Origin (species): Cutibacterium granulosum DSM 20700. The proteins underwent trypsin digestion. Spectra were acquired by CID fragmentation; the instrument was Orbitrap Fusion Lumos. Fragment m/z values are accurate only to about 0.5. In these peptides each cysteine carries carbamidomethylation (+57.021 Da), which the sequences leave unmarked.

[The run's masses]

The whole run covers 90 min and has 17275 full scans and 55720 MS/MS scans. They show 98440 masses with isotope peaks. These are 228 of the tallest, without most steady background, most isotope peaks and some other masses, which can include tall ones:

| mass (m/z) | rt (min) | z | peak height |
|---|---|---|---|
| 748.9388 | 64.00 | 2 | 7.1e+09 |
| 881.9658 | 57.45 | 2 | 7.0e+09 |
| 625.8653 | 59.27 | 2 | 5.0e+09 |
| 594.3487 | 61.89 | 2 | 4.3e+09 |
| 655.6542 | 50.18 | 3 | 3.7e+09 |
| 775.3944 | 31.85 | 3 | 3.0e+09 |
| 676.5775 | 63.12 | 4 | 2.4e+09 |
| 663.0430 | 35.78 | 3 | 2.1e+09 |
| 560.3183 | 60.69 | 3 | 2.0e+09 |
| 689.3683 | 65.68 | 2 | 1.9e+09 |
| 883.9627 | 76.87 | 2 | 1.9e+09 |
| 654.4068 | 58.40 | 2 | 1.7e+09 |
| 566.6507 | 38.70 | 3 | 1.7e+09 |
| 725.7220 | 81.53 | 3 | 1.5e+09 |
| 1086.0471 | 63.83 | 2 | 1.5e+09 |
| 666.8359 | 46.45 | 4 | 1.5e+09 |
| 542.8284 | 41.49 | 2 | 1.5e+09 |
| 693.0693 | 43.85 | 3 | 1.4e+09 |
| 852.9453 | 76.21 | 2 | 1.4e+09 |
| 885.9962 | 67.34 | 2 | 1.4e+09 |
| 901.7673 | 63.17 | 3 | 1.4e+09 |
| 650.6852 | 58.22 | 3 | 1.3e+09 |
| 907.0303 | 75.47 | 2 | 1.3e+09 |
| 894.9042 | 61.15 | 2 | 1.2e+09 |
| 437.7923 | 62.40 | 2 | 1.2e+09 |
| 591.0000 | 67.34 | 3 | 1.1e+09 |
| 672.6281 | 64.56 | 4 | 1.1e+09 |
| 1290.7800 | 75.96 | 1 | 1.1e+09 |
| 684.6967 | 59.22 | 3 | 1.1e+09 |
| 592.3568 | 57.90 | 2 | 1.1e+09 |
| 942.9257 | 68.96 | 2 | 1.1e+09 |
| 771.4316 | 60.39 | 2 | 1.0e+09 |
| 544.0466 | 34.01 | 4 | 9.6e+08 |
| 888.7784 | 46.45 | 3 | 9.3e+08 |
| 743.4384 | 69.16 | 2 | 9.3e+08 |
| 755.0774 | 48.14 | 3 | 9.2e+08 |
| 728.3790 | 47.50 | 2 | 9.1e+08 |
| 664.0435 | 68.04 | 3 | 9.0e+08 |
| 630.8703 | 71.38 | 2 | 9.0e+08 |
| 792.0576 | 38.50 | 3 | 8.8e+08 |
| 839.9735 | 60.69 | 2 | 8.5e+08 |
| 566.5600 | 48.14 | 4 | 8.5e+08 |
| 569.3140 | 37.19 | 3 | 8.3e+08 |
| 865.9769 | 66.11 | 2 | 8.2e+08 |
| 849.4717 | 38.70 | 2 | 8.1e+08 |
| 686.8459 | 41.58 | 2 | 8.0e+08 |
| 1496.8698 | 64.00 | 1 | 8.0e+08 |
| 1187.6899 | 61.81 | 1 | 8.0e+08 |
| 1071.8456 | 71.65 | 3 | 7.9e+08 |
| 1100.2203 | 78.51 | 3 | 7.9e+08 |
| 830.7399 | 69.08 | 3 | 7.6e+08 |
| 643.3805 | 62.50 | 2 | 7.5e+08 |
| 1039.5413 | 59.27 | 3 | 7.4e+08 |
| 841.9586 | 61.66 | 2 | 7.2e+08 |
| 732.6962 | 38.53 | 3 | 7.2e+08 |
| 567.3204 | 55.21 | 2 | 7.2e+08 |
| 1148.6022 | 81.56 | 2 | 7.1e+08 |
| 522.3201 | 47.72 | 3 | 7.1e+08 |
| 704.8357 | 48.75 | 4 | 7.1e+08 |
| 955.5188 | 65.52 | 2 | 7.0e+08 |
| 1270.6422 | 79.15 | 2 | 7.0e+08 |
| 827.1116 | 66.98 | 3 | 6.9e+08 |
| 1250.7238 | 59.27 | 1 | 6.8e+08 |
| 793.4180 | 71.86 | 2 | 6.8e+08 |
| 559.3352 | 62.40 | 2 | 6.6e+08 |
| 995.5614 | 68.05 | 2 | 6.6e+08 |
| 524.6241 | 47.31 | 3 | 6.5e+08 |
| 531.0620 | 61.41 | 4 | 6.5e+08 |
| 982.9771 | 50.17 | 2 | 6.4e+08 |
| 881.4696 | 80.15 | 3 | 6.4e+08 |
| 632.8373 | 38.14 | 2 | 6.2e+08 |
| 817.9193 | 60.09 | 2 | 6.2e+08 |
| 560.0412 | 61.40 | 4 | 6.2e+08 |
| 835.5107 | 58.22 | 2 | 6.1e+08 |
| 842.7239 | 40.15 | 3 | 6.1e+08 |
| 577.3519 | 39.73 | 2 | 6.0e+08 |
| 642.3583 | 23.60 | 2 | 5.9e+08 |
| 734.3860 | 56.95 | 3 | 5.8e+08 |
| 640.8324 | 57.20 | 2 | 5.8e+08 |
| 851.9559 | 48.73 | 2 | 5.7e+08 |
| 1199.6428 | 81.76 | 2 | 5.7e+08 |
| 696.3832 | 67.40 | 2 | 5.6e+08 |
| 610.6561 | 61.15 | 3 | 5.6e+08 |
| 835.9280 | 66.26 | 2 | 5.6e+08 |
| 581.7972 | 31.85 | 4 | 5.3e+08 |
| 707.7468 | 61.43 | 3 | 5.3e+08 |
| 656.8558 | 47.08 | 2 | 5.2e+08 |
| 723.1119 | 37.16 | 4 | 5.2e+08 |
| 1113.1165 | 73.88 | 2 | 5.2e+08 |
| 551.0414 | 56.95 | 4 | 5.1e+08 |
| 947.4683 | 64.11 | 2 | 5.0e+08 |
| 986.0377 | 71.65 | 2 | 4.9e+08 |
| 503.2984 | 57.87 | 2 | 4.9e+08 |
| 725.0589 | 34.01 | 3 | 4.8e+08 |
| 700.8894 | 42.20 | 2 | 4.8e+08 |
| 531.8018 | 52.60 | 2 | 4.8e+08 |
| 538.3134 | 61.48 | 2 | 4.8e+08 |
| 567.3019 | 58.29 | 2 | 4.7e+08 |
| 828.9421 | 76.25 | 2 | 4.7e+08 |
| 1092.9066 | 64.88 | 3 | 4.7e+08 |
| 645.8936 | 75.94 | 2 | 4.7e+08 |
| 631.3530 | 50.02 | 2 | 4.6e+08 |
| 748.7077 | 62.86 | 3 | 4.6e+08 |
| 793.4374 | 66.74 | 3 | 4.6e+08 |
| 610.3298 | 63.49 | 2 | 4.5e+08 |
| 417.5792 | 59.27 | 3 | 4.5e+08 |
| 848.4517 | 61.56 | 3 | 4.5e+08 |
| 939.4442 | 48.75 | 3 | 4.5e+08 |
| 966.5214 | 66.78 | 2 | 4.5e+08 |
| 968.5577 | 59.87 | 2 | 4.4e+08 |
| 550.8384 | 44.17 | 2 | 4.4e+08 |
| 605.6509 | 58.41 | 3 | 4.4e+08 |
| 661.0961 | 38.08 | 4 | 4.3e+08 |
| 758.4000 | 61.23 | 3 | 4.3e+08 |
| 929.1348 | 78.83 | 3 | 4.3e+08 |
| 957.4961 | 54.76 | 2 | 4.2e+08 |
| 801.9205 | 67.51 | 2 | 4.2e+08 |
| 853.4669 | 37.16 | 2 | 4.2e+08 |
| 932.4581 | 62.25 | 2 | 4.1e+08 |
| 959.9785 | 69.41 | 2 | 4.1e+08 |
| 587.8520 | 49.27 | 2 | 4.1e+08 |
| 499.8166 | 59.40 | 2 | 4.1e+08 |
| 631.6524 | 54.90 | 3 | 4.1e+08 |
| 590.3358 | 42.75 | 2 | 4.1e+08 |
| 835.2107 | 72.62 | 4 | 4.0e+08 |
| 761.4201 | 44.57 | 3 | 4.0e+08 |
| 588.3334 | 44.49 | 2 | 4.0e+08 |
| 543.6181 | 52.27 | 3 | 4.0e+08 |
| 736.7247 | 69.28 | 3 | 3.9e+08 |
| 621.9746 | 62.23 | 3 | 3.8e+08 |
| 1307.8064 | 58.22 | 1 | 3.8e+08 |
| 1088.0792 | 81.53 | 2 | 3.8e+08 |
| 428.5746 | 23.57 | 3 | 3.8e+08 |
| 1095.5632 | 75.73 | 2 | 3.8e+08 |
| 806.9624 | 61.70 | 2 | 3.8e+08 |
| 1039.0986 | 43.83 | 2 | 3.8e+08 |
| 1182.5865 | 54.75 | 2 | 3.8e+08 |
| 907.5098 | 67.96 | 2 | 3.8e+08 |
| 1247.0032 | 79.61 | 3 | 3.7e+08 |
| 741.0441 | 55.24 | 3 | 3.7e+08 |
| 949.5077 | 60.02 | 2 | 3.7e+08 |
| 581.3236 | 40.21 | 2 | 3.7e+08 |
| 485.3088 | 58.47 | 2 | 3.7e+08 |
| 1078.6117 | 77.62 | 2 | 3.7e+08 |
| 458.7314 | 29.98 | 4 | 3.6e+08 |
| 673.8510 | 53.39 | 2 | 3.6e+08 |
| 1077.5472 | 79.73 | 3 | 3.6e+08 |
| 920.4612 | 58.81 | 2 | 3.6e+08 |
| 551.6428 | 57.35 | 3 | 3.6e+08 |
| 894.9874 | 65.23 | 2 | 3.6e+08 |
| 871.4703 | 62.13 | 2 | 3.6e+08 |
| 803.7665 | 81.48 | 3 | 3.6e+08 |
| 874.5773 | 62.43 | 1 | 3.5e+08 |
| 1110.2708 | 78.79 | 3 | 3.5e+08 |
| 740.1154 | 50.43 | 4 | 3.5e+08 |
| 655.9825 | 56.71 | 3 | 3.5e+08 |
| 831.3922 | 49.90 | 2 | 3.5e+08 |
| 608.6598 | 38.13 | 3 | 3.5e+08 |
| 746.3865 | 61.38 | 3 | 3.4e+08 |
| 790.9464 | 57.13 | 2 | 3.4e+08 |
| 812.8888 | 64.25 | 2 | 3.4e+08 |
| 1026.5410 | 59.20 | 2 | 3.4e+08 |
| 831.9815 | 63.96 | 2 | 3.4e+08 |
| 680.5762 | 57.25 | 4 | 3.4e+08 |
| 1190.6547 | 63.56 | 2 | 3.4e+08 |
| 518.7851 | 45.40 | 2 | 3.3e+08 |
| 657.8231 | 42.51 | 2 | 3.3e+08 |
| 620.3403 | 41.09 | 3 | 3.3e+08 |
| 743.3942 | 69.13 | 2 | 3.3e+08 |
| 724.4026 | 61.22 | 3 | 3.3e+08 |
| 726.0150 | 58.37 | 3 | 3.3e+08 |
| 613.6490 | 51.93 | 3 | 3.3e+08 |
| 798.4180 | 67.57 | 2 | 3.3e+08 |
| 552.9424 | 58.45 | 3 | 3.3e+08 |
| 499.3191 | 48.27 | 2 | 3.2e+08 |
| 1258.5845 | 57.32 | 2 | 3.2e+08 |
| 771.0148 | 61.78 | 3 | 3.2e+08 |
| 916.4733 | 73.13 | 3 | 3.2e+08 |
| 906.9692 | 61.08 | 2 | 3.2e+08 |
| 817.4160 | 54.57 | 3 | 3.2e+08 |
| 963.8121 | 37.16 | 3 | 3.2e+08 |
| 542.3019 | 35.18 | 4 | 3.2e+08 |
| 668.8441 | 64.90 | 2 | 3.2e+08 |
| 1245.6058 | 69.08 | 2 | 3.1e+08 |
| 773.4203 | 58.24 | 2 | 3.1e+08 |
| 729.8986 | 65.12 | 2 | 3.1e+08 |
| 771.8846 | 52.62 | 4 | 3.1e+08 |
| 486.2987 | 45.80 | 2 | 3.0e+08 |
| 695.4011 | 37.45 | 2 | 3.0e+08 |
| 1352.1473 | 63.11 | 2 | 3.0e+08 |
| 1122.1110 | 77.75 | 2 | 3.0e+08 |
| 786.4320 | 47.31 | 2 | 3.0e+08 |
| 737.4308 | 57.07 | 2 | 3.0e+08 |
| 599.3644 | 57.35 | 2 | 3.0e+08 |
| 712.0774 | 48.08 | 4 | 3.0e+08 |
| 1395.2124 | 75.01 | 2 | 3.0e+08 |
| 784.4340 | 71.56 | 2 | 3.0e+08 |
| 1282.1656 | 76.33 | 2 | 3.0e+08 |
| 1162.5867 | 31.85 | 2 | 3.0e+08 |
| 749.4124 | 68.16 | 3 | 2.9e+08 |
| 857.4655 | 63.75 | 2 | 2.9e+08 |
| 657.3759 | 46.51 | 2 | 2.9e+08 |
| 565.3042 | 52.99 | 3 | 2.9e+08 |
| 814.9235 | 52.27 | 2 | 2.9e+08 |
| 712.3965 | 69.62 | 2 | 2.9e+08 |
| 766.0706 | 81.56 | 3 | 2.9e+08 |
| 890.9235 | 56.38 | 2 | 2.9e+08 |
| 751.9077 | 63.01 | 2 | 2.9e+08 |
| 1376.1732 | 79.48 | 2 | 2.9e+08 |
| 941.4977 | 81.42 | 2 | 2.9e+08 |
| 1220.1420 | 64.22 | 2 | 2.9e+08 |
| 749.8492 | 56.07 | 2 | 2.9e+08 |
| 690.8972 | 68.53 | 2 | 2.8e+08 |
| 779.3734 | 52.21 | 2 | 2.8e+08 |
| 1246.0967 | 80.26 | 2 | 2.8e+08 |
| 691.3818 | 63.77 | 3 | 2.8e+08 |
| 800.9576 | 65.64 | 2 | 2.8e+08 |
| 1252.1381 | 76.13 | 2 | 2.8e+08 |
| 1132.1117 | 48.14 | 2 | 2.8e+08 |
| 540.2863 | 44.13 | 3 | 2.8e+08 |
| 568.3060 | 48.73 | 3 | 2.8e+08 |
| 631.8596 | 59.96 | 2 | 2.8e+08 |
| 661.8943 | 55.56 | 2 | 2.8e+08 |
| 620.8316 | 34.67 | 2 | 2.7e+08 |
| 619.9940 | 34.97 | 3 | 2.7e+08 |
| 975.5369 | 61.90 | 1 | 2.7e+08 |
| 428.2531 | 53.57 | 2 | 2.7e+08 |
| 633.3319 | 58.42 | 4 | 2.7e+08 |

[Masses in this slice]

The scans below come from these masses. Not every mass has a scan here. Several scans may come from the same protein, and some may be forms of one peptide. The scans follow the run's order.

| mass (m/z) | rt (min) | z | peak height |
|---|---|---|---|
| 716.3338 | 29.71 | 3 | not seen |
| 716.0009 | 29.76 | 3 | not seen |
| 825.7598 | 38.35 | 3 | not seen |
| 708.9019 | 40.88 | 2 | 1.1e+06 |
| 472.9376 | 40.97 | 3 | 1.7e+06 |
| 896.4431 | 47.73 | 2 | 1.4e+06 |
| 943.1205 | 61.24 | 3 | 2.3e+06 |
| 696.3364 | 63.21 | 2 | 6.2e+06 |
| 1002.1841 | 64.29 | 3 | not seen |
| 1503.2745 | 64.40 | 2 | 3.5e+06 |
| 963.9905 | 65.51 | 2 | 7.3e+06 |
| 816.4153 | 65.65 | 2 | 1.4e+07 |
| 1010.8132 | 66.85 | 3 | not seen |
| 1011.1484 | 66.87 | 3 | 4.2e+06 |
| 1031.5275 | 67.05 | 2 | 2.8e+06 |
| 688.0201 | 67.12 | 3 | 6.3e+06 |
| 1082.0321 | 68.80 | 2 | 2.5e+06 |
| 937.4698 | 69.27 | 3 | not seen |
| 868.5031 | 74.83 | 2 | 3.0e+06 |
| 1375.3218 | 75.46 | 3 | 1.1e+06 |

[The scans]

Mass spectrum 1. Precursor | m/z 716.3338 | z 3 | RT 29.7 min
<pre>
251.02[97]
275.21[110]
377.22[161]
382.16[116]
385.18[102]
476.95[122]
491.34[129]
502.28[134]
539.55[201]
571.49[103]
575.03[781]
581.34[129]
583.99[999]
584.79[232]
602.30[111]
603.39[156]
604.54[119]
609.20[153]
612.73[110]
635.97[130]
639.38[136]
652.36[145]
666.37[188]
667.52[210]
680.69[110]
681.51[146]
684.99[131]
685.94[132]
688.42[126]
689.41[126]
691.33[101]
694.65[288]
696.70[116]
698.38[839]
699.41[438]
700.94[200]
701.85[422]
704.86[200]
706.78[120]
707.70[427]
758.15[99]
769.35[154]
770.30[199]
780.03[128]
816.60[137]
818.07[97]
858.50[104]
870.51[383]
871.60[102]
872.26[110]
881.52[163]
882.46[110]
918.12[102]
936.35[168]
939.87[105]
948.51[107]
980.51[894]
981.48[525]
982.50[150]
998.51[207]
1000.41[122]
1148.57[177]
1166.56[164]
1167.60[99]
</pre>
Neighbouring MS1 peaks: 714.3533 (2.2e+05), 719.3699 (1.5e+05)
Assignments: [(377.22, "y3"), (385.18, "y6 2+"), (539.55, "b10 2+"), (583.99, "y11 2+"), (603.39, "b12 2+"), (609.20, "y5"), (769.35, "y6"), (870.51, "y7"), (871.60, "y7 isotope"), (881.52, "b8"), (882.46, "b8 isotope"), (948.51, "y18 2+"), (980.51, "b9"), (981.48, "b9 isotope"), (998.51, "y9"), (1000.41, "b19 2+"), (1148.57, "b11"), (1166.56, "y11"), (1167.60, "y11 isotope")]
Possible sequences: {"SYSSDKVNVPAGATCTMTEK picked at isotope +1": "99%"}
Protein: DUF5979 domain-containing protein (L860_05800, A0A9X5LTV4)

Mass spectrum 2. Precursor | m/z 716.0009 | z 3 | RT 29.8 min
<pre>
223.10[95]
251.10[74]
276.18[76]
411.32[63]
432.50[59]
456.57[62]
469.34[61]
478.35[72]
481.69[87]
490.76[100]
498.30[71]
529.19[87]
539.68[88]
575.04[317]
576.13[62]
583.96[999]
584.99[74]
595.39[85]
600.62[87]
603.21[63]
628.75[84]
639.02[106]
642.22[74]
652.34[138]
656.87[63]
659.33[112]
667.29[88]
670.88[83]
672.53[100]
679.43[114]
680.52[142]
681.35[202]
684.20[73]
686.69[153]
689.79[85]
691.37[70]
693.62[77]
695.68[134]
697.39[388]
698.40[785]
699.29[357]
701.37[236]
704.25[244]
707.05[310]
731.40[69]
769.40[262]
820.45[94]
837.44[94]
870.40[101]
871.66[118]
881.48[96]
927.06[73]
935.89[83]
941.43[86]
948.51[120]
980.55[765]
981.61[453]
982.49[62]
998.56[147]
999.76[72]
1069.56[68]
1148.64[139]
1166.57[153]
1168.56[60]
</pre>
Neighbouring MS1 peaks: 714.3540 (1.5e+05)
Assignments: [(223.10, "a2"), (251.10, "b2"), (276.18, "y2"), (490.76, "b9 2+"), (539.68, "b10 2+"), (575.04, "b11 2+"), (583.96, "y11 2+"), (639.02, "b13 2+"), (680.52, "b14-H2O 2+"), (769.40, "y6"), (870.40, "y7"), (881.48, "b8"), (927.06, "b18-H2O 2+"), (935.89, "b18 2+"), (941.43, "y8"), (948.51, "y18 2+"), (980.55, "b9"), (981.61, "b9 isotope"), (998.56, "y9"), (999.76, "y9 isotope"), (1069.56, "y10"), (1148.64, "b11"), (1166.57, "y11")]
Possible sequences: {"SYSSDKVNVPAGATCTMTEK": "90%"}
Protein: DUF5979 domain-containing protein (L860_05800, A0A9X5LTV4)

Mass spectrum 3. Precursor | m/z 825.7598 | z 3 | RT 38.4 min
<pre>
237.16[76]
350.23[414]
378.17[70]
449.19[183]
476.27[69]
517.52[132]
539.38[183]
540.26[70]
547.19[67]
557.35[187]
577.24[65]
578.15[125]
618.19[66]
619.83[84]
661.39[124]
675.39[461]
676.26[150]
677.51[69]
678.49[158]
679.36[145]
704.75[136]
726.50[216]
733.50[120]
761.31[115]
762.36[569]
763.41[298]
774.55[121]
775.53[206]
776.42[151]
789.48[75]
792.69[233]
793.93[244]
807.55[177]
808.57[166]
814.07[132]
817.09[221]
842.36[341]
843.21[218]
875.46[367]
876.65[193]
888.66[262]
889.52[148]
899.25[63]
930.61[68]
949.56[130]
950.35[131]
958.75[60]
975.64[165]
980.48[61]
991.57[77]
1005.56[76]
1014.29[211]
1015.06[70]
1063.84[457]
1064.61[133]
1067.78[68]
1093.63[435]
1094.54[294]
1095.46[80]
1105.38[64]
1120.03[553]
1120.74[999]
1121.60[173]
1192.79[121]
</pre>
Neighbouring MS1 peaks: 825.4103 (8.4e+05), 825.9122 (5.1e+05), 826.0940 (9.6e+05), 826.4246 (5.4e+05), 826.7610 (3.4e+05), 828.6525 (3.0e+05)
Assignments: [(237.16, "b2"), (350.23, "b3"), (517.52, "y5"), (678.49, "b14 2+"), (733.50, "y7"), (774.55, "b7-H2O"), (792.69, "b7"), (814.07, "y17 2+"), (842.36, "y18 2+"), (899.25, "y19 2+"), (949.56, "y20 2+"), (980.48, "b20 2+"), (991.57, "b10"), (1014.29, "y21 2+"), (1063.84, "y10 or y22 2+"), (1120.03, "y23 2+ or b12"), (1120.74, "y11"), (1121.60, "y11 isotope")]
Possible sequences: {"VHLVETIGAAGAHVGQSDTDVATAR": "99%"}
Protein: Thiamine-phosphate synthase (thiE, U1EW52)

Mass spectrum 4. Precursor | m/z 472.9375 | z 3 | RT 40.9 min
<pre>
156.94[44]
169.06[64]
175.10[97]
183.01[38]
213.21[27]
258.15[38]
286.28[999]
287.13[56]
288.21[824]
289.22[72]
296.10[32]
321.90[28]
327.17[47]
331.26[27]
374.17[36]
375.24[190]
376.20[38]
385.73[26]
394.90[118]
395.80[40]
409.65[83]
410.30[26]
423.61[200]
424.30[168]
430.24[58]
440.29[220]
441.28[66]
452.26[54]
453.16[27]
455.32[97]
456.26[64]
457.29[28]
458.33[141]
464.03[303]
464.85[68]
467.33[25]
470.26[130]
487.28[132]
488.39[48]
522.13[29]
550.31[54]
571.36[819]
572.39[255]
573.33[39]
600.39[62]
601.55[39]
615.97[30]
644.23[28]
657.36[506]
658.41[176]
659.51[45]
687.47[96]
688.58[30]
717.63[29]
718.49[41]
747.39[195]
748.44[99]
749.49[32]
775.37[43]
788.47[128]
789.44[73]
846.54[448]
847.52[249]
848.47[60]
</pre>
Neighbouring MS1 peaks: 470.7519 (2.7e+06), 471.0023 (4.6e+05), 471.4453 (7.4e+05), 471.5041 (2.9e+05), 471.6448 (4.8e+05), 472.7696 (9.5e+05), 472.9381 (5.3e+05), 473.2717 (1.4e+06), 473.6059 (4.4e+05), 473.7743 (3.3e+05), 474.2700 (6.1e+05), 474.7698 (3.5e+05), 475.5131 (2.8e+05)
Assignments: [(175.10, "y1"), (286.28, "y5 2+ or a3"), (288.21, "y2"), (375.24, "y3"), (376.20, "y3 isotope"), (385.73, "y8 2+"), (423.61, "b9 2+"), (440.29, "y13 3+"), (550.31, "b5"), (571.36, "y5"), (572.39, "y5 isotope"), (718.49, "b7"), (775.37, "b8"), (846.54, "b9"), (847.52, "b9 isotope")]
Possible sequences: {"VDVHVPAGAPVSLR": "99%"}
Protein: 4-alpha-glucanotransferase (L860_02365, A0A9X5LVA1)

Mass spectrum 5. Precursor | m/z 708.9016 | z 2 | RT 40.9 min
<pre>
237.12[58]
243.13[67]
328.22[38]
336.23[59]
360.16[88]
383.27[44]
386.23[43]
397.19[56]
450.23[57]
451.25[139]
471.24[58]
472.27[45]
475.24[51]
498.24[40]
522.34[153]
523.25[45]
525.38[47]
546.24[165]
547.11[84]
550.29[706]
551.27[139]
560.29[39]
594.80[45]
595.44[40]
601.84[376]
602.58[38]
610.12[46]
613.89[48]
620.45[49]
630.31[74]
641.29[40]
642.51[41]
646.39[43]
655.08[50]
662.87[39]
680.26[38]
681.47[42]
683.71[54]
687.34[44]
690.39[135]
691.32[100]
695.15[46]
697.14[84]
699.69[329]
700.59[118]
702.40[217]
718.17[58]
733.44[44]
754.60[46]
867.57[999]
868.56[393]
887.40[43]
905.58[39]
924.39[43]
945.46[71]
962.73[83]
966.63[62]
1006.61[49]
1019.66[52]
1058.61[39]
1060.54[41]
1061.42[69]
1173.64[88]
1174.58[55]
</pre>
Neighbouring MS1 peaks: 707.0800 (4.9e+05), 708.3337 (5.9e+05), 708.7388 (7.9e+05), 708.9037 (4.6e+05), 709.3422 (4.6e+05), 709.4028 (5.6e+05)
Assignments: [(451.25, "b4"), (522.34, "a5"), (550.29, "b5"), (551.27, "b5 isotope"), (601.84, "y12 2+"), (642.51, "y6"), (681.47, "y7-H2O"), (690.39, "a7"), (867.57, "y9"), (868.56, "y9 isotope"), (966.63, "y10")]
Possible sequences: {"VDVHVPAGAPVSLR": "90%"}
Protein: 4-alpha-glucanotransferase (L860_02365, A0A9X5LVA1)

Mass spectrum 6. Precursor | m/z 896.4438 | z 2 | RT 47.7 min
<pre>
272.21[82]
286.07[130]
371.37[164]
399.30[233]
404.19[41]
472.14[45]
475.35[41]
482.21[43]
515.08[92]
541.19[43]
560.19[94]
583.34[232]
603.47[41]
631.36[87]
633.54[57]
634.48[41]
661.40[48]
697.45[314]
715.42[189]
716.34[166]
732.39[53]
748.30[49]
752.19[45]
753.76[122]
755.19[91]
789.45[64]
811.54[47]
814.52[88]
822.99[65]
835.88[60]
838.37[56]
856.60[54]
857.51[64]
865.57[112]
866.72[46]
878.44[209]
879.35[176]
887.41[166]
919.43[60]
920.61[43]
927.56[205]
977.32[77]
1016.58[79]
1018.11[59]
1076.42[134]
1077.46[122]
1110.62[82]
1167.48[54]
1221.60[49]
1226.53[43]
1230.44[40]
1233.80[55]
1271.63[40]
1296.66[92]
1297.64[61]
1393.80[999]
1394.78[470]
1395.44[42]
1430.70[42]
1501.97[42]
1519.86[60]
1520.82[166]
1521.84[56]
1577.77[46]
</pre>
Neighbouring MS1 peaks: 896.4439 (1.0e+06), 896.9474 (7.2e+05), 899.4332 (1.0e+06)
Assignments: [(286.07, "b3"), (371.37, "a4"), (399.30, "b4"), (475.35, "y5"), (661.40, "y7"), (697.45, "y14 2+"), (753.76, "y15 2+"), (789.45, "y16 2+"), (838.37, "b9-H2O"), (856.60, "b9"), (887.41, "p-H2O 2+"), (919.43, "y9-NH3"), (920.61, "y9-NH3 isotope"), (1016.58, "b10"), (1110.62, "y11"), (1230.44, "b12"), (1296.66, "y13"), (1297.64, "y13 isotope"), (1393.80, "y14"), (1394.78, "y14 isotope"), (1430.70, "b14"), (1501.97, "b15"), (1577.77, "y16")]
Possible sequences: {"TIALPADSSCDVSLAGSK": "99%"}
Protein: DUF5979 domain-containing protein (L860_05800, A0A9X5LTV4)

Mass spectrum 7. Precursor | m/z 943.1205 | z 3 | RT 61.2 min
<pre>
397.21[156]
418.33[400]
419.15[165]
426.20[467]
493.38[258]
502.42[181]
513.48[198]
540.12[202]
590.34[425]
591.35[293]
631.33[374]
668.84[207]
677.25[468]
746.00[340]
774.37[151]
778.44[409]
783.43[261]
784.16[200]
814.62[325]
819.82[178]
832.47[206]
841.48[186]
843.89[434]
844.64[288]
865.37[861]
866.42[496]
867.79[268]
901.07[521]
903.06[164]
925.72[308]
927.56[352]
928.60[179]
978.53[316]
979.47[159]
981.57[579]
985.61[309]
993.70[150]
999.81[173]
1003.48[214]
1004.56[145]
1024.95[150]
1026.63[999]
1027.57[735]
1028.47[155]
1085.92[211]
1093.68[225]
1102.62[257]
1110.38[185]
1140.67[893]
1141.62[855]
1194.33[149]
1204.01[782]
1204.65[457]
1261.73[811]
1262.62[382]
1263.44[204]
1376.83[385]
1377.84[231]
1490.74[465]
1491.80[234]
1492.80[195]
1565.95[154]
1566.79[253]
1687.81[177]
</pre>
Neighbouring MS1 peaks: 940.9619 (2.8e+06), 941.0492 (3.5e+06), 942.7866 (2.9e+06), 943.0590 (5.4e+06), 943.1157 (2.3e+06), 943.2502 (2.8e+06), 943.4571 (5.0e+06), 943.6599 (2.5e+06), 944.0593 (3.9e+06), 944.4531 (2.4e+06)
Assignments: [(418.33, "y3"), (590.34, "y5"), (631.33, "y12 2+"), (668.84, "b13 2+"), (677.25, "y6"), (746.00, "y14 2+"), (774.37, "b15-H2O 2+"), (778.44, "y7"), (783.43, "b15 2+"), (843.89, "y16 2+"), (865.37, "y8"), (866.42, "y8 isotope"), (867.79, "b17 2+"), (901.07, "y17 2+"), (927.56, "b9"), (928.60, "b9 isotope"), (978.53, "y9"), (979.47, "y9 isotope"), (981.57, "b19 2+"), (1024.95, "b20 2+"), (1026.63, "b10"), (1027.57, "b10 isotope"), (1093.68, "y10"), (1140.67, "b11"), (1261.73, "y12"), (1262.62, "y12 isotope"), (1376.83, "y13"), (1377.84, "y13 isotope"), (1490.74, "y14"), (1491.80, "y14 isotope"), (1565.95, "b15")]
Possible sequences: {"AGTHSVNFLVNPVNDPADLSTSGDGWR picked at isotope +1": "95%"}
Protein: DUF5979 domain-containing protein (L860_05800, A0A9X5LTV4)

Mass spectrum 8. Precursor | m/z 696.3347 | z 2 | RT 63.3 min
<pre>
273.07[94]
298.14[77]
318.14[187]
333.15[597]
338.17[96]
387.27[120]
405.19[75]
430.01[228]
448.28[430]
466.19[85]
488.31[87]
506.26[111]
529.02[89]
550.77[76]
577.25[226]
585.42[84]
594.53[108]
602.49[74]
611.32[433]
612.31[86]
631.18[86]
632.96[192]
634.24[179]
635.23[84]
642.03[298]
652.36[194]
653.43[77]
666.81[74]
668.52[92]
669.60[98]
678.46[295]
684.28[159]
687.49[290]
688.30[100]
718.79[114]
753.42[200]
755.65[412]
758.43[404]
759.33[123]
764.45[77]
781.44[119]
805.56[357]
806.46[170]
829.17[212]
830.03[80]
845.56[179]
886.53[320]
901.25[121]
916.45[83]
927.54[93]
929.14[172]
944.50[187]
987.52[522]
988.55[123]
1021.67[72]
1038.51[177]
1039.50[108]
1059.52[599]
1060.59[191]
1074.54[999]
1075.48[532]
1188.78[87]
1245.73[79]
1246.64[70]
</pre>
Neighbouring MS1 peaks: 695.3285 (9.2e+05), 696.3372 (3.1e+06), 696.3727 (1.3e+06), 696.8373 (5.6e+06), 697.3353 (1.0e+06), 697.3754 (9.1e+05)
Assignments: [(318.14, "b3"), (333.15, "y2"), (387.27, "b4-H2O"), (405.19, "b4"), (448.28, "y3"), (488.31, "b5-H2O"), (506.26, "b5"), (594.53, "y9 2+"), (611.32, "y4"), (612.31, "y4 isotope"), (634.24, "b6"), (635.23, "b6 isotope"), (687.49, "p-H2O 2+"), (753.42, "a7"), (758.43, "y5"), (759.33, "y5 isotope"), (764.45, "b7-NH3"), (781.44, "b7"), (886.53, "y6"), (927.54, "b8-NH3"), (944.50, "b8"), (987.52, "y7"), (988.55, "y7 isotope"), (1059.52, "b9"), (1060.59, "b9 isotope"), (1074.54, "y8"), (1075.48, "y8 isotope"), (1245.73, "b10"), (1246.64, "b10 isotope")]
Possible sequences: {"FGISTQFYDWK": "99%"}
Protein: 4-alpha-glucanotransferase (L860_02365, A0A9X5LVA1)

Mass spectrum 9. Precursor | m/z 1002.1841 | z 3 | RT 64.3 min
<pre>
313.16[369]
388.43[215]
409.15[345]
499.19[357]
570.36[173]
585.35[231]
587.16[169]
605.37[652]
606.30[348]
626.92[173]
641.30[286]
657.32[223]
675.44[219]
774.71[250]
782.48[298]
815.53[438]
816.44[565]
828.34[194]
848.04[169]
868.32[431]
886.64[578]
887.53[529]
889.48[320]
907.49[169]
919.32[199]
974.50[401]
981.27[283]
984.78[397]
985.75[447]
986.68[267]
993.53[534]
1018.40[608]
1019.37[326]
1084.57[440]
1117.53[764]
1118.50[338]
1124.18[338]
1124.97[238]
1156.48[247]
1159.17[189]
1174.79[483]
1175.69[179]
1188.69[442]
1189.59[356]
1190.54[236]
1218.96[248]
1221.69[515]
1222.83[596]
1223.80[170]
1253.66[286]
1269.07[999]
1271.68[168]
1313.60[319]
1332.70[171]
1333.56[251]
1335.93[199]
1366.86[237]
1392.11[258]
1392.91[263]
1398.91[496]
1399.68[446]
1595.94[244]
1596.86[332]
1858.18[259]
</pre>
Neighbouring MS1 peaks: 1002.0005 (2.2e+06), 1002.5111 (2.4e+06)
Assignments: [(388.43, "y3"), (570.36, "b6"), (626.92, "y10 2+"), (657.32, "b7"), (782.48, "y13 2+"), (815.53, "b9"), (868.32, "y16 2+"), (889.48, "y7"), (981.27, "y18 2+"), (1018.40, "y8"), (1019.37, "y8 isotope"), (1124.18, "y22 2+"), (1174.79, "y23 2+"), (1253.66, "b14-NH3"), (1269.07, "y25 2+"), (1332.70, "y26 2+")]
Possible sequences: {"AVGLQTSTGGGDLLGGGPTLPHEVTWDQIK": "90%"}
Protein: DUF5979 domain-containing protein (L860_05800, A0A9X5LTV4)

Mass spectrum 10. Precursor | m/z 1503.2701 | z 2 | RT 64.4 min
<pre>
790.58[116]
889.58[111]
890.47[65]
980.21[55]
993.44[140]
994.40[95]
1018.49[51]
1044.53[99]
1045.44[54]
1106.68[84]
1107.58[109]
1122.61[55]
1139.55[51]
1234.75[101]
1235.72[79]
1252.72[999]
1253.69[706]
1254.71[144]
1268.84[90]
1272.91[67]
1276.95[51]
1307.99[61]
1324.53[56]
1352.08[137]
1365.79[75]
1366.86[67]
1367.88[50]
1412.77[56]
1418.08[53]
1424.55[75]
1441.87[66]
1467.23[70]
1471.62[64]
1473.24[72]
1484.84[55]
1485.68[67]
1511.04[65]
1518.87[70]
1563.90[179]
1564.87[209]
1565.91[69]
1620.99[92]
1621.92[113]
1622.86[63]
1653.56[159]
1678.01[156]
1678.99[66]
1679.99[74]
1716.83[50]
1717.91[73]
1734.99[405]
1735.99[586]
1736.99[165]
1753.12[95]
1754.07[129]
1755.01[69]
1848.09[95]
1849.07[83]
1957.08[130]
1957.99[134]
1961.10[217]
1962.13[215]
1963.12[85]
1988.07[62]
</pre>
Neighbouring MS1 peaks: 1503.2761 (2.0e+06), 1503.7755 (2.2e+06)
Against scan 9, this peptide measures about 1.00 Da heavier. The peaks in common include scan 9's y7, y8 and y25 2+.
Assignments: [(790.58, "y6"), (889.58, "y7"), (890.47, "y7 isotope"), (1018.49, "y8"), (1234.75, "y10-H2O"), (1252.72, "y10"), (1253.69, "y10 isotope"), (1268.84, "y25 2+"), (1365.79, "y11"), (1366.86, "y11 isotope"), (1563.90, "y13"), (1564.87, "y13 isotope"), (1620.99, "y14"), (1621.92, "y14 isotope"), (1678.01, "y15"), (1678.99, "y15 isotope"), (1717.91, "y16-NH3"), (1734.99, "y16"), (1735.99, "b20-H2O"), (1754.07, "b20"), (1755.01, "b20 isotope"), (1848.09, "y17"), (1849.07, "y17 isotope"), (1961.10, "y18"), (1962.13, "y18 isotope"), (1988.07, "b22")]
Possible sequences: {"AVGLQ[Deamidated]TSTGGGDLLGGGPTLPHEVTWDQIK": "70%"}
Protein: DUF5979 domain-containing protein (L860_05800, A0A9X5LTV4), if the peptide is right

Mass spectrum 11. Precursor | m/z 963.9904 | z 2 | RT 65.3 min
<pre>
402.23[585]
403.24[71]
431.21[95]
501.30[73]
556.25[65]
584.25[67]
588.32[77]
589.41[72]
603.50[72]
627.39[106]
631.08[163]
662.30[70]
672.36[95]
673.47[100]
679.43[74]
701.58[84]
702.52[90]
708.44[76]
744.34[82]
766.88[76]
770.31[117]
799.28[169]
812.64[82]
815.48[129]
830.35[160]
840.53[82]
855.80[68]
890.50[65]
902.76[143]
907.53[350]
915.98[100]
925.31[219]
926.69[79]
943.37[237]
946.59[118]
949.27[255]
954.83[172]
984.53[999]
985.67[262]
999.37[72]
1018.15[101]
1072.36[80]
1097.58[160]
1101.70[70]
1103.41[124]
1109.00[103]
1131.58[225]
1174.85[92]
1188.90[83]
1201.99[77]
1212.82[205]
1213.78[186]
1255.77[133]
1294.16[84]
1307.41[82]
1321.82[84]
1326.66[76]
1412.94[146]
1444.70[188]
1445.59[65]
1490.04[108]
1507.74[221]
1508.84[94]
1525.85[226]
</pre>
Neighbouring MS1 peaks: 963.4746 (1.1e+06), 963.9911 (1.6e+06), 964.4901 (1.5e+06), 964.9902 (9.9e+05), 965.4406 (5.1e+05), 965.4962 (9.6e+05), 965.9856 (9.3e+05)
Assignments: [(402.23, "y4"), (403.24, "y4 isotope"), (501.30, "y5"), (584.25, "b5-H2O"), (588.32, "y6"), (701.58, "y7"), (830.35, "b7"), (925.31, "b8-H2O"), (943.37, "b8"), (954.83, "p-H2O 2+"), (984.53, "y10"), (985.67, "y10 isotope"), (1097.58, "y11"), (1212.82, "y12"), (1213.78, "y12 isotope"), (1412.94, "y14"), (1507.74, "b14-H2O"), (1508.84, "b14-H2O isotope"), (1525.85, "b14")]
Possible sequences: {"SYTYSIDLPADISVPTGK": "90%"}
Protein: DUF5979 domain-containing protein (L860_05800, A0A9X5LTV4)

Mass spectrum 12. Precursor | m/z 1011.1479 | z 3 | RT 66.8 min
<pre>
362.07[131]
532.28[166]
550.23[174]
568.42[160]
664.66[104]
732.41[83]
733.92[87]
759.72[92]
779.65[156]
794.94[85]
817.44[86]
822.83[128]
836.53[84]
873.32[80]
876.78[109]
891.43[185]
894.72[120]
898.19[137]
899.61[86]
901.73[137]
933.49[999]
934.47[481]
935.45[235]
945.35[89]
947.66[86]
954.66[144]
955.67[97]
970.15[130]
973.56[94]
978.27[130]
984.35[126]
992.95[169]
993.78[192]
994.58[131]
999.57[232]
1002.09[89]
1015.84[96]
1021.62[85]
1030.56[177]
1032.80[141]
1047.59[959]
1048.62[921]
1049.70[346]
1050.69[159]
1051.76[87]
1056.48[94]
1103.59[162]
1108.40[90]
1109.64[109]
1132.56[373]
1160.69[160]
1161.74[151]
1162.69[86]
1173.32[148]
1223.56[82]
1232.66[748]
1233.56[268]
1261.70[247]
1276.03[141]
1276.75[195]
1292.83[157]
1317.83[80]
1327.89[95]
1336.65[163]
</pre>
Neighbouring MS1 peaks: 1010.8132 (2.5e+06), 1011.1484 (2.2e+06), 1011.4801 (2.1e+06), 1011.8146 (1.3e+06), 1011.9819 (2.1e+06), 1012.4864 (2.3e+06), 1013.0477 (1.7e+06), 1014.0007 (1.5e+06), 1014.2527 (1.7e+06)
Assignments: [(568.42, "b5"), (836.53, "y7"), (933.49, "y8"), (934.47, "y8 isotope"), (992.95, "b17 2+"), (1030.56, "y18 2+ or y9-NH3"), (1047.59, "y9"), (1160.69, "y10"), (1232.66, "y21 2+"), (1261.70, "y11")]
Possible sequences: {"MTFTSPCFPDDKLTQ[Deamidated]TINPGDELQFK": "60%", "MTFTSPCFPDDKLTQTINPGDELQFK picked at isotope +1": "10%"}
Protein: DUF5979 domain-containing protein (L860_05800, A0A9X5LTV4), if the peptide is right

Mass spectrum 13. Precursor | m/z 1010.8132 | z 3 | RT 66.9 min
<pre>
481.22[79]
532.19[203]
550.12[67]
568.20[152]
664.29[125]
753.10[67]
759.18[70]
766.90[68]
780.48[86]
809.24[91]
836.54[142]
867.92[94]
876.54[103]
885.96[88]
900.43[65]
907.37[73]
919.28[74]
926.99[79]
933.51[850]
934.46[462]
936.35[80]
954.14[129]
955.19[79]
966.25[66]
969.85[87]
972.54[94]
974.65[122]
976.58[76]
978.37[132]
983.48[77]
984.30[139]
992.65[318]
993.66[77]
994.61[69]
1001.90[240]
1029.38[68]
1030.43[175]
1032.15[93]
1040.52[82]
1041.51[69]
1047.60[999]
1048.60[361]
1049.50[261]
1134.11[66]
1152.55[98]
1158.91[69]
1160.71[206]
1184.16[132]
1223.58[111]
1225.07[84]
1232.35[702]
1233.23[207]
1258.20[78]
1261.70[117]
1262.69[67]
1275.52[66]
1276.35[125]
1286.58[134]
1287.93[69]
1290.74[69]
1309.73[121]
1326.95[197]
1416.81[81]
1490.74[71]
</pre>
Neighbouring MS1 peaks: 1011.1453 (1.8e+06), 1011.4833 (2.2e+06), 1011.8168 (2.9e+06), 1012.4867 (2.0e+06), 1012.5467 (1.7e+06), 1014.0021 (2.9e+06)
Assignments: [(481.22, "b4"), (568.20, "b5"), (664.29, "y5"), (836.54, "y7"), (876.54, "b15-H2O 2+"), (926.99, "b16-H2O 2+"), (933.51, "y8"), (934.46, "y8 isotope"), (936.35, "b16 2+"), (972.54, "b8"), (983.48, "b17-H2O 2+"), (992.65, "b17 2+"), (1030.43, "y18 2+ or y9-NH3"), (1040.52, "b18-H2O 2+"), (1047.60, "y9"), (1048.60, "y9 isotope"), (1160.71, "y10"), (1232.35, "y21 2+"), (1261.70, "y11"), (1262.69, "y11 isotope"), (1275.52, "y22 2+"), (1490.74, "y13")]
Possible sequences: {"MTFTSPCFPDDKLTQTINPGDELQFK": "90%"}
Protein: DUF5979 domain-containing protein (L860_05800, A0A9X5LTV4)

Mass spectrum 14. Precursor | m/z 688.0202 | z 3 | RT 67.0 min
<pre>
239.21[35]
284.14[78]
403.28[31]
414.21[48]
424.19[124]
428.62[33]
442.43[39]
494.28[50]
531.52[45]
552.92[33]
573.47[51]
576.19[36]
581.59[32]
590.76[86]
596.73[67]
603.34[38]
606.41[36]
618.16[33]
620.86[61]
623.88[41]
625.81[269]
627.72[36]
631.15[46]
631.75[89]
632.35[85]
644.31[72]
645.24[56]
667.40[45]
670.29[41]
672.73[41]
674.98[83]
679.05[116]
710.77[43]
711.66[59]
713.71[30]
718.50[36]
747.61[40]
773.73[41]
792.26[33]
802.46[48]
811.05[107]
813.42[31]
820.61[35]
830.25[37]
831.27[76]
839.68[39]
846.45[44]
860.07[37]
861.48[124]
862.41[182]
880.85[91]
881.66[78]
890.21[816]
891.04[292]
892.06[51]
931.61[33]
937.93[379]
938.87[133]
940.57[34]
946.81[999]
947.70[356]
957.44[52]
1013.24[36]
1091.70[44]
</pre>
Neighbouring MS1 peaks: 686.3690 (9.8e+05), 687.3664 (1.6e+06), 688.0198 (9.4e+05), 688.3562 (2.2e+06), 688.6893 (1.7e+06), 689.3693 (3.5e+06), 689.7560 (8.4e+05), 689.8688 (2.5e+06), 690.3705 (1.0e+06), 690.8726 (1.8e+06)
Assignments: [(284.14, "b3"), (424.19, "b5-H2O"), (442.43, "b5"), (631.75, "y17 3+"), (811.05, "y14 2+"), (861.48, "y15 2+"), (880.85, "y16-H2O 2+"), (890.21, "y16 2+"), (937.93, "y17-H2O 2+ or y17-NH3 2+"), (946.81, "y17 2+")]
Possible sequences: {"GILGTSIMWFETGPDGRPK": "90%"}
Protein: 4-alpha-glucanotransferase (L860_02365, A0A9X5LVA1)

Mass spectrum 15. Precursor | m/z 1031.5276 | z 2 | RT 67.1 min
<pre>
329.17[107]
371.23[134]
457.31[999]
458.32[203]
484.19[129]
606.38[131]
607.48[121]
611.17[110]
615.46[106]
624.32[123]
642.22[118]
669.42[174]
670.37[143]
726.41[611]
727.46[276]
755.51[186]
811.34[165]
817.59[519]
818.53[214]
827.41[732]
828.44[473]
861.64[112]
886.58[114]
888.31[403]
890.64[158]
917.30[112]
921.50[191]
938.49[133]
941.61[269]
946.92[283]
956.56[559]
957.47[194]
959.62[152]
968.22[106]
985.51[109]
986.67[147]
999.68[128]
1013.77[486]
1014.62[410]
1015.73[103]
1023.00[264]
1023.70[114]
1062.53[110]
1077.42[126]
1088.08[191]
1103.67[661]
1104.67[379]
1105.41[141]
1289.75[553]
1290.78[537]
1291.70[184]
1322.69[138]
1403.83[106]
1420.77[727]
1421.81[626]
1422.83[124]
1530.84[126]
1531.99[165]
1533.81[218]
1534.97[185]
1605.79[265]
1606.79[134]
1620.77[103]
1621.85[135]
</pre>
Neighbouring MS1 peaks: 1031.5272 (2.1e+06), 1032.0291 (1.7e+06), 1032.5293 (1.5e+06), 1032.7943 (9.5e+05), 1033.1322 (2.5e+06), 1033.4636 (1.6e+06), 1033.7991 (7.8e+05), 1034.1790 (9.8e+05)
Assignments: [(457.31, "y4"), (458.32, "y4 isotope"), (669.42, "y6"), (726.41, "y7"), (727.46, "y7 isotope"), (755.51, "b8-H2O"), (827.41, "y8"), (828.44, "y8 isotope"), (861.64, "y15 2+"), (938.49, "y9-H2O"), (941.61, "b9-H2O"), (956.56, "y9"), (957.47, "y9 isotope"), (959.62, "b9"), (1103.67, "y10"), (1104.67, "y10 isotope"), (1289.75, "y11"), (1290.78, "y11 isotope"), (1420.77, "y12"), (1421.81, "y12 isotope"), (1533.81, "y13"), (1534.97, "y13 isotope"), (1605.79, "b15"), (1606.79, "b15 isotope"), (1620.77, "y14")]
Possible sequences: {"GILGTSIMWFETGPDGRPK": "99%"}
Protein: 4-alpha-glucanotransferase (L860_02365, A0A9X5LVA1)

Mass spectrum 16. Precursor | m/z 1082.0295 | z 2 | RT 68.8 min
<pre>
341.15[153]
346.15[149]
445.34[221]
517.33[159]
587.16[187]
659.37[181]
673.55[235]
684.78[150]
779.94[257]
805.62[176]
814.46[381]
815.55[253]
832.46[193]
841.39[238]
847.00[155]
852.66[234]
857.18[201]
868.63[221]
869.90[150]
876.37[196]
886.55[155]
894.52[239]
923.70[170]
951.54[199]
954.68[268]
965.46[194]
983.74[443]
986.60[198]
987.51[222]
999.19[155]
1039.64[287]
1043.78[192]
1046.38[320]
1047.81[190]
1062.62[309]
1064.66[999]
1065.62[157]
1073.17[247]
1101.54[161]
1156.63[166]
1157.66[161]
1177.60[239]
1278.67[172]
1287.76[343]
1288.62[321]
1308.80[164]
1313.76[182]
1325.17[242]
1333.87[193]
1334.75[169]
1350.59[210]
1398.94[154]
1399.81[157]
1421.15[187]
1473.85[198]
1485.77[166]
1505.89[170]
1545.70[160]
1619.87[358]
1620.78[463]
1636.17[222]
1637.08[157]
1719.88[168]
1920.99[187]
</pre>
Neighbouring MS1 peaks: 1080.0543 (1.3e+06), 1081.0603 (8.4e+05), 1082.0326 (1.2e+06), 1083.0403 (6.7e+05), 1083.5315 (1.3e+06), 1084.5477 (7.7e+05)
Assignments: [(346.15, "b3"), (445.34, "y4 or b4"), (673.55, "b6-H2O"), (814.46, "y9"), (815.55, "y9 isotope"), (986.60, "y11"), (1062.62, "b9"), (1073.17, "p-H2O 2+"), (1101.54, "y12"), (1177.60, "b10"), (1287.76, "y13"), (1288.62, "y13 isotope"), (1505.89, "b14"), (1619.87, "y16")]
Possible sequences: {"TPFVVFGQWDGN[Deamidated]GVAAASNPK": "75%", "TPFVVFGQWDGNGVAAASN[Deamidated]PK": "5%"}
Protein: DUF5979 domain-containing protein (L860_05800, A0A9X5LTV4), if the peptide is right

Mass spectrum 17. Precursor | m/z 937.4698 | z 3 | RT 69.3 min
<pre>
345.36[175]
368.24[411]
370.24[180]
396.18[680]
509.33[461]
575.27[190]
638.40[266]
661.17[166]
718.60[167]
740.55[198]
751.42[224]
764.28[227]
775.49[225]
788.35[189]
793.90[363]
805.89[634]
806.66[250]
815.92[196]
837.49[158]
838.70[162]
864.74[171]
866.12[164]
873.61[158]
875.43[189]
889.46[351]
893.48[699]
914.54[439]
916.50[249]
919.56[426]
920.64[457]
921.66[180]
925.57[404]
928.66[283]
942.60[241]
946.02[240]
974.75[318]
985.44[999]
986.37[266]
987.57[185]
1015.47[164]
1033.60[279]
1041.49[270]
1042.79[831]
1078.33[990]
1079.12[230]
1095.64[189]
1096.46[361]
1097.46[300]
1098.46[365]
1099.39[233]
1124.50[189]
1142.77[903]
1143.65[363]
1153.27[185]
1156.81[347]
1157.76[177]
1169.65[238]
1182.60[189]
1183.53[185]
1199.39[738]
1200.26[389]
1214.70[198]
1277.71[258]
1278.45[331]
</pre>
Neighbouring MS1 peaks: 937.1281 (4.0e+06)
Assignments: [(638.40, "b6-NH3"), (740.55, "y6"), (805.89, "y14 2+"), (920.64, "y16 2+"), (925.57, "b17-H2O 2+ or y8-NH3"), (942.60, "y8"), (985.44, "y17 2+"), (1033.60, "y18-H2O 2+"), (1042.79, "y18 2+"), (1078.33, "y19 2+"), (1142.77, "y20 2+"), (1156.81, "y10"), (1157.76, "y10 isotope"), (1199.39, "y21 2+")]
Possible sequences: {"QQGVLEADEDDPEQVTLAMHTLLTR picked at isotope +1": "60%", "QQGVLEADEDDPEQ[Deamidated]VTLAMHTLLTR": "30%"}
Protein: 4-alpha-glucanotransferase (L860_02365, A0A9X5LVA1)

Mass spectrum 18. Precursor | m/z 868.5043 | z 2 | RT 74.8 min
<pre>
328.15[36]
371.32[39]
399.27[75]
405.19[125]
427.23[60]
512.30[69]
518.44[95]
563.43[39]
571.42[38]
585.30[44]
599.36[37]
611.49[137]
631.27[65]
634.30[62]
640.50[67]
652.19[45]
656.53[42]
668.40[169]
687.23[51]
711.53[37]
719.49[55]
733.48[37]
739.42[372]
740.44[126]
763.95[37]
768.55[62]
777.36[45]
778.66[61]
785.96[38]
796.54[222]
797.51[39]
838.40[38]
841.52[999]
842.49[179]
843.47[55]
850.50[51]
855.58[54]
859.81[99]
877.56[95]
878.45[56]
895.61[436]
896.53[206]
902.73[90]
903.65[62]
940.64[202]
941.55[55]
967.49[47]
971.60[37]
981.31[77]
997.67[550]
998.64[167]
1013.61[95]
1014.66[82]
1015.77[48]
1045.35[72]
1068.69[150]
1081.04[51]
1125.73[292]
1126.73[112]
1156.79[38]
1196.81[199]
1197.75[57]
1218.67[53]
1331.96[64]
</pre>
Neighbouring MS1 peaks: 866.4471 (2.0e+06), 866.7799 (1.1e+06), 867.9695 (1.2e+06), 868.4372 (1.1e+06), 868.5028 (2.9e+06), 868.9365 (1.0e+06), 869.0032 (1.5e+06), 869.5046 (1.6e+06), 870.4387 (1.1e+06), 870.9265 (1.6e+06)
Assignments: [(328.15, "b3"), (399.27, "a4"), (405.19, "y3"), (427.23, "b4"), (518.44, "y4"), (563.43, "y11 2+"), (611.49, "b6"), (640.50, "a7"), (668.40, "b7"), (711.53, "a8"), (739.42, "b8"), (740.44, "b8 isotope"), (768.55, "a9"), (778.66, "b9-H2O"), (796.54, "b9"), (797.51, "b9 isotope"), (841.52, "y7"), (842.49, "y7 isotope"), (859.81, "p-H2O 2+"), (877.56, "b10-H2O"), (878.45, "b10-H2O isotope"), (895.61, "b10"), (896.53, "b10 isotope"), (940.64, "y8"), (941.55, "y8 isotope"), (997.67, "y9"), (998.64, "y9 isotope"), (1068.69, "y10"), (1125.73, "y11"), (1126.73, "y11 isotope"), (1196.81, "y12"), (1197.75, "y12 isotope"), (1331.96, "b14")]
Possible sequences: {"LVDVLAGAGVPLLIDDR": "99%"}
Protein: Thiamine-phosphate synthase (thiE, U1EW52)

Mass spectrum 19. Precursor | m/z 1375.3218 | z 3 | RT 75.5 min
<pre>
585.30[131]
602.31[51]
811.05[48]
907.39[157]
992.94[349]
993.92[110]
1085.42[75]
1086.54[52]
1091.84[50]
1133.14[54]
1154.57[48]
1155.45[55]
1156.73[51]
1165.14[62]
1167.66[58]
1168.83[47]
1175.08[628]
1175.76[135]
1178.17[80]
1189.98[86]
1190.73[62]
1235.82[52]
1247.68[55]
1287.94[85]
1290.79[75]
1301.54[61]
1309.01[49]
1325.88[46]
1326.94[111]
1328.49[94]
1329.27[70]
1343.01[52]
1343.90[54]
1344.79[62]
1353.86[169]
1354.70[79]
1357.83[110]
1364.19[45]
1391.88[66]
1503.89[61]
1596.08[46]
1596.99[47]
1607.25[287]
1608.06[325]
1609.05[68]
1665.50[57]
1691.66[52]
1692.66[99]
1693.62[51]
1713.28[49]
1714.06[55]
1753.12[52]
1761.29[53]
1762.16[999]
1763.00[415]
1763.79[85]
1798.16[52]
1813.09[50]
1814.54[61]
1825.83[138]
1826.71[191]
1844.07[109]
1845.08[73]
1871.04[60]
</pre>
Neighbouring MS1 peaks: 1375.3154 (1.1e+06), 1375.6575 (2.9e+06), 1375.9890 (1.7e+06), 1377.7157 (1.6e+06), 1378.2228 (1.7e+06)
Assignments: [(585.30, "b6-NH3"), (992.94, "y17 2+"), (1155.45, "b11"), (1167.66, "b22 2+"), (1175.08, "y31 3+"), (1175.76, "y10-NH3"), (1328.49, "y23 2+"), (1364.19, "y24 2+"), (1503.89, "y13"), (1607.25, "y28 2+"), (1713.28, "y30 2+"), (1762.16, "y31 2+"), (1825.83, "y33 2+ or b33-H2O 2+")]
Possible sequences: {"EMNVGAPPDPFNQAGQDWGQPPMRPDVLEQ[Deamidated]MAYAPLR": "55%", "EMNVGAPPDPFNQAGQ[Deamidated]DWGQPPMRPDVLEQMAYAPLR": "10%", "EMNVGAPPDPFNQAGQDWGQ[Deamidated]PPMRPDVLEQMAYAPLR": "5%"}
Protein: 4-alpha-glucanotransferase (L860_02365, A0A9X5LVA1), if the peptide is right

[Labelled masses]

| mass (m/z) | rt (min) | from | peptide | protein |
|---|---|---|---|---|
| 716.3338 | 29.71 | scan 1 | SYSSDKVNVPAGATCTMTEK picked at isotope +1 | DUF5979 domain-containing protein (A0A9X5LTV4) |
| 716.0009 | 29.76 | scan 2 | SYSSDKVNVPAGATCTMTEK | DUF5979 domain-containing protein (A0A9X5LTV4) |
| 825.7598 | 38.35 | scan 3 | VHLVETIGAAGAHVGQSDTDVATAR | thiE |
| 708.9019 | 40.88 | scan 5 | VDVHVPAGAPVSLR | 4-alpha-glucanotransferase (A0A9X5LVA1) |
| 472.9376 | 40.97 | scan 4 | VDVHVPAGAPVSLR | 4-alpha-glucanotransferase (A0A9X5LVA1) |
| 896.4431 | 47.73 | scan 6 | TIALPADSSCDVSLAGSK | DUF5979 domain-containing protein (A0A9X5LTV4) |
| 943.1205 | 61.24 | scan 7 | AGTHSVNFLVNPVNDPADLSTSGDGWR picked at isotope +1 | DUF5979 domain-containing protein (A0A9X5LTV4) |
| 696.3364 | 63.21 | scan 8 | FGISTQFYDWK | 4-alpha-glucanotransferase (A0A9X5LVA1) |
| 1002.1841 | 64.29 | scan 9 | AVGLQTSTGGGDLLGGGPTLPHEVTWDQIK | DUF5979 domain-containing protein (A0A9X5LTV4) |
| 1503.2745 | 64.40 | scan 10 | AVGLQ[Deamidated]TSTGGGDLLGGGPTLPHEVTWDQIK (uncertain) | DUF5979 domain-containing protein (A0A9X5LTV4), if the peptide is right |
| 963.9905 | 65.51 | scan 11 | SYTYSIDLPADISVPTGK | DUF5979 domain-containing protein (A0A9X5LTV4) |
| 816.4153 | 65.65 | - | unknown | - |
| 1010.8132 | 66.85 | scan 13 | MTFTSPCFPDDKLTQTINPGDELQFK | DUF5979 domain-containing protein (A0A9X5LTV4) |
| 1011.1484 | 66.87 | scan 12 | MTFTSPCFPDDKLTQ[Deamidated]TINPGDELQFK (uncertain) | DUF5979 domain-containing protein (A0A9X5LTV4), if the peptide is right |
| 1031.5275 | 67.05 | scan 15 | GILGTSIMWFETGPDGRPK | 4-alpha-glucanotransferase (A0A9X5LVA1) |
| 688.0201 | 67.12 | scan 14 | GILGTSIMWFETGPDGRPK | 4-alpha-glucanotransferase (A0A9X5LVA1) |
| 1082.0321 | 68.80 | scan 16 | TPFVVFGQWDGN[Deamidated]GVAAASNPK (uncertain) | DUF5979 domain-containing protein (A0A9X5LTV4), if the peptide is right |
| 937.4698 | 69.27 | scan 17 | QQGVLEADEDDPEQVTLAMHTLLTR picked at isotope +1 (uncertain) | 4-alpha-glucanotransferase (A0A9X5LVA1) |
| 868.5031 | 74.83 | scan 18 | LVDVLAGAGVPLLIDDR | thiE |
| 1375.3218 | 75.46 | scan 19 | EMNVGAPPDPFNQAGQDWGQPPMRPDVLEQ[Deamidated]MAYAPLR (uncertain) | 4-alpha-glucanotransferase (A0A9X5LVA1), if the peptide is right |

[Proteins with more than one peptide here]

- Scans 1, 2, 6, 7, 9, 11 and 13: 6 peptides of DUF5979 domain-containing protein (L860_05800, A0A9X5LTV4). These scans cover residues 1582-1611, 1632-1651, 1767-1784, 1837-1854, 1889-1914 and 1969-1995 of its 2190 residues. Scans 10, 12 and 16 may belong here too.
- Scans 3 and 18: 2 peptides of Thiamine-phosphate synthase (thiE, U1EW52). These scans cover residues 59-100 of its 218 residues.
- Scans 4, 5, 8, 14, 15 and 17: 4 peptides of 4-alpha-glucanotransferase (L860_02365, A0A9X5LVA1). These scans cover residues 15-25, 83-96, 547-565 and 628-652 of its 716 residues. Scan 19 may belong here too.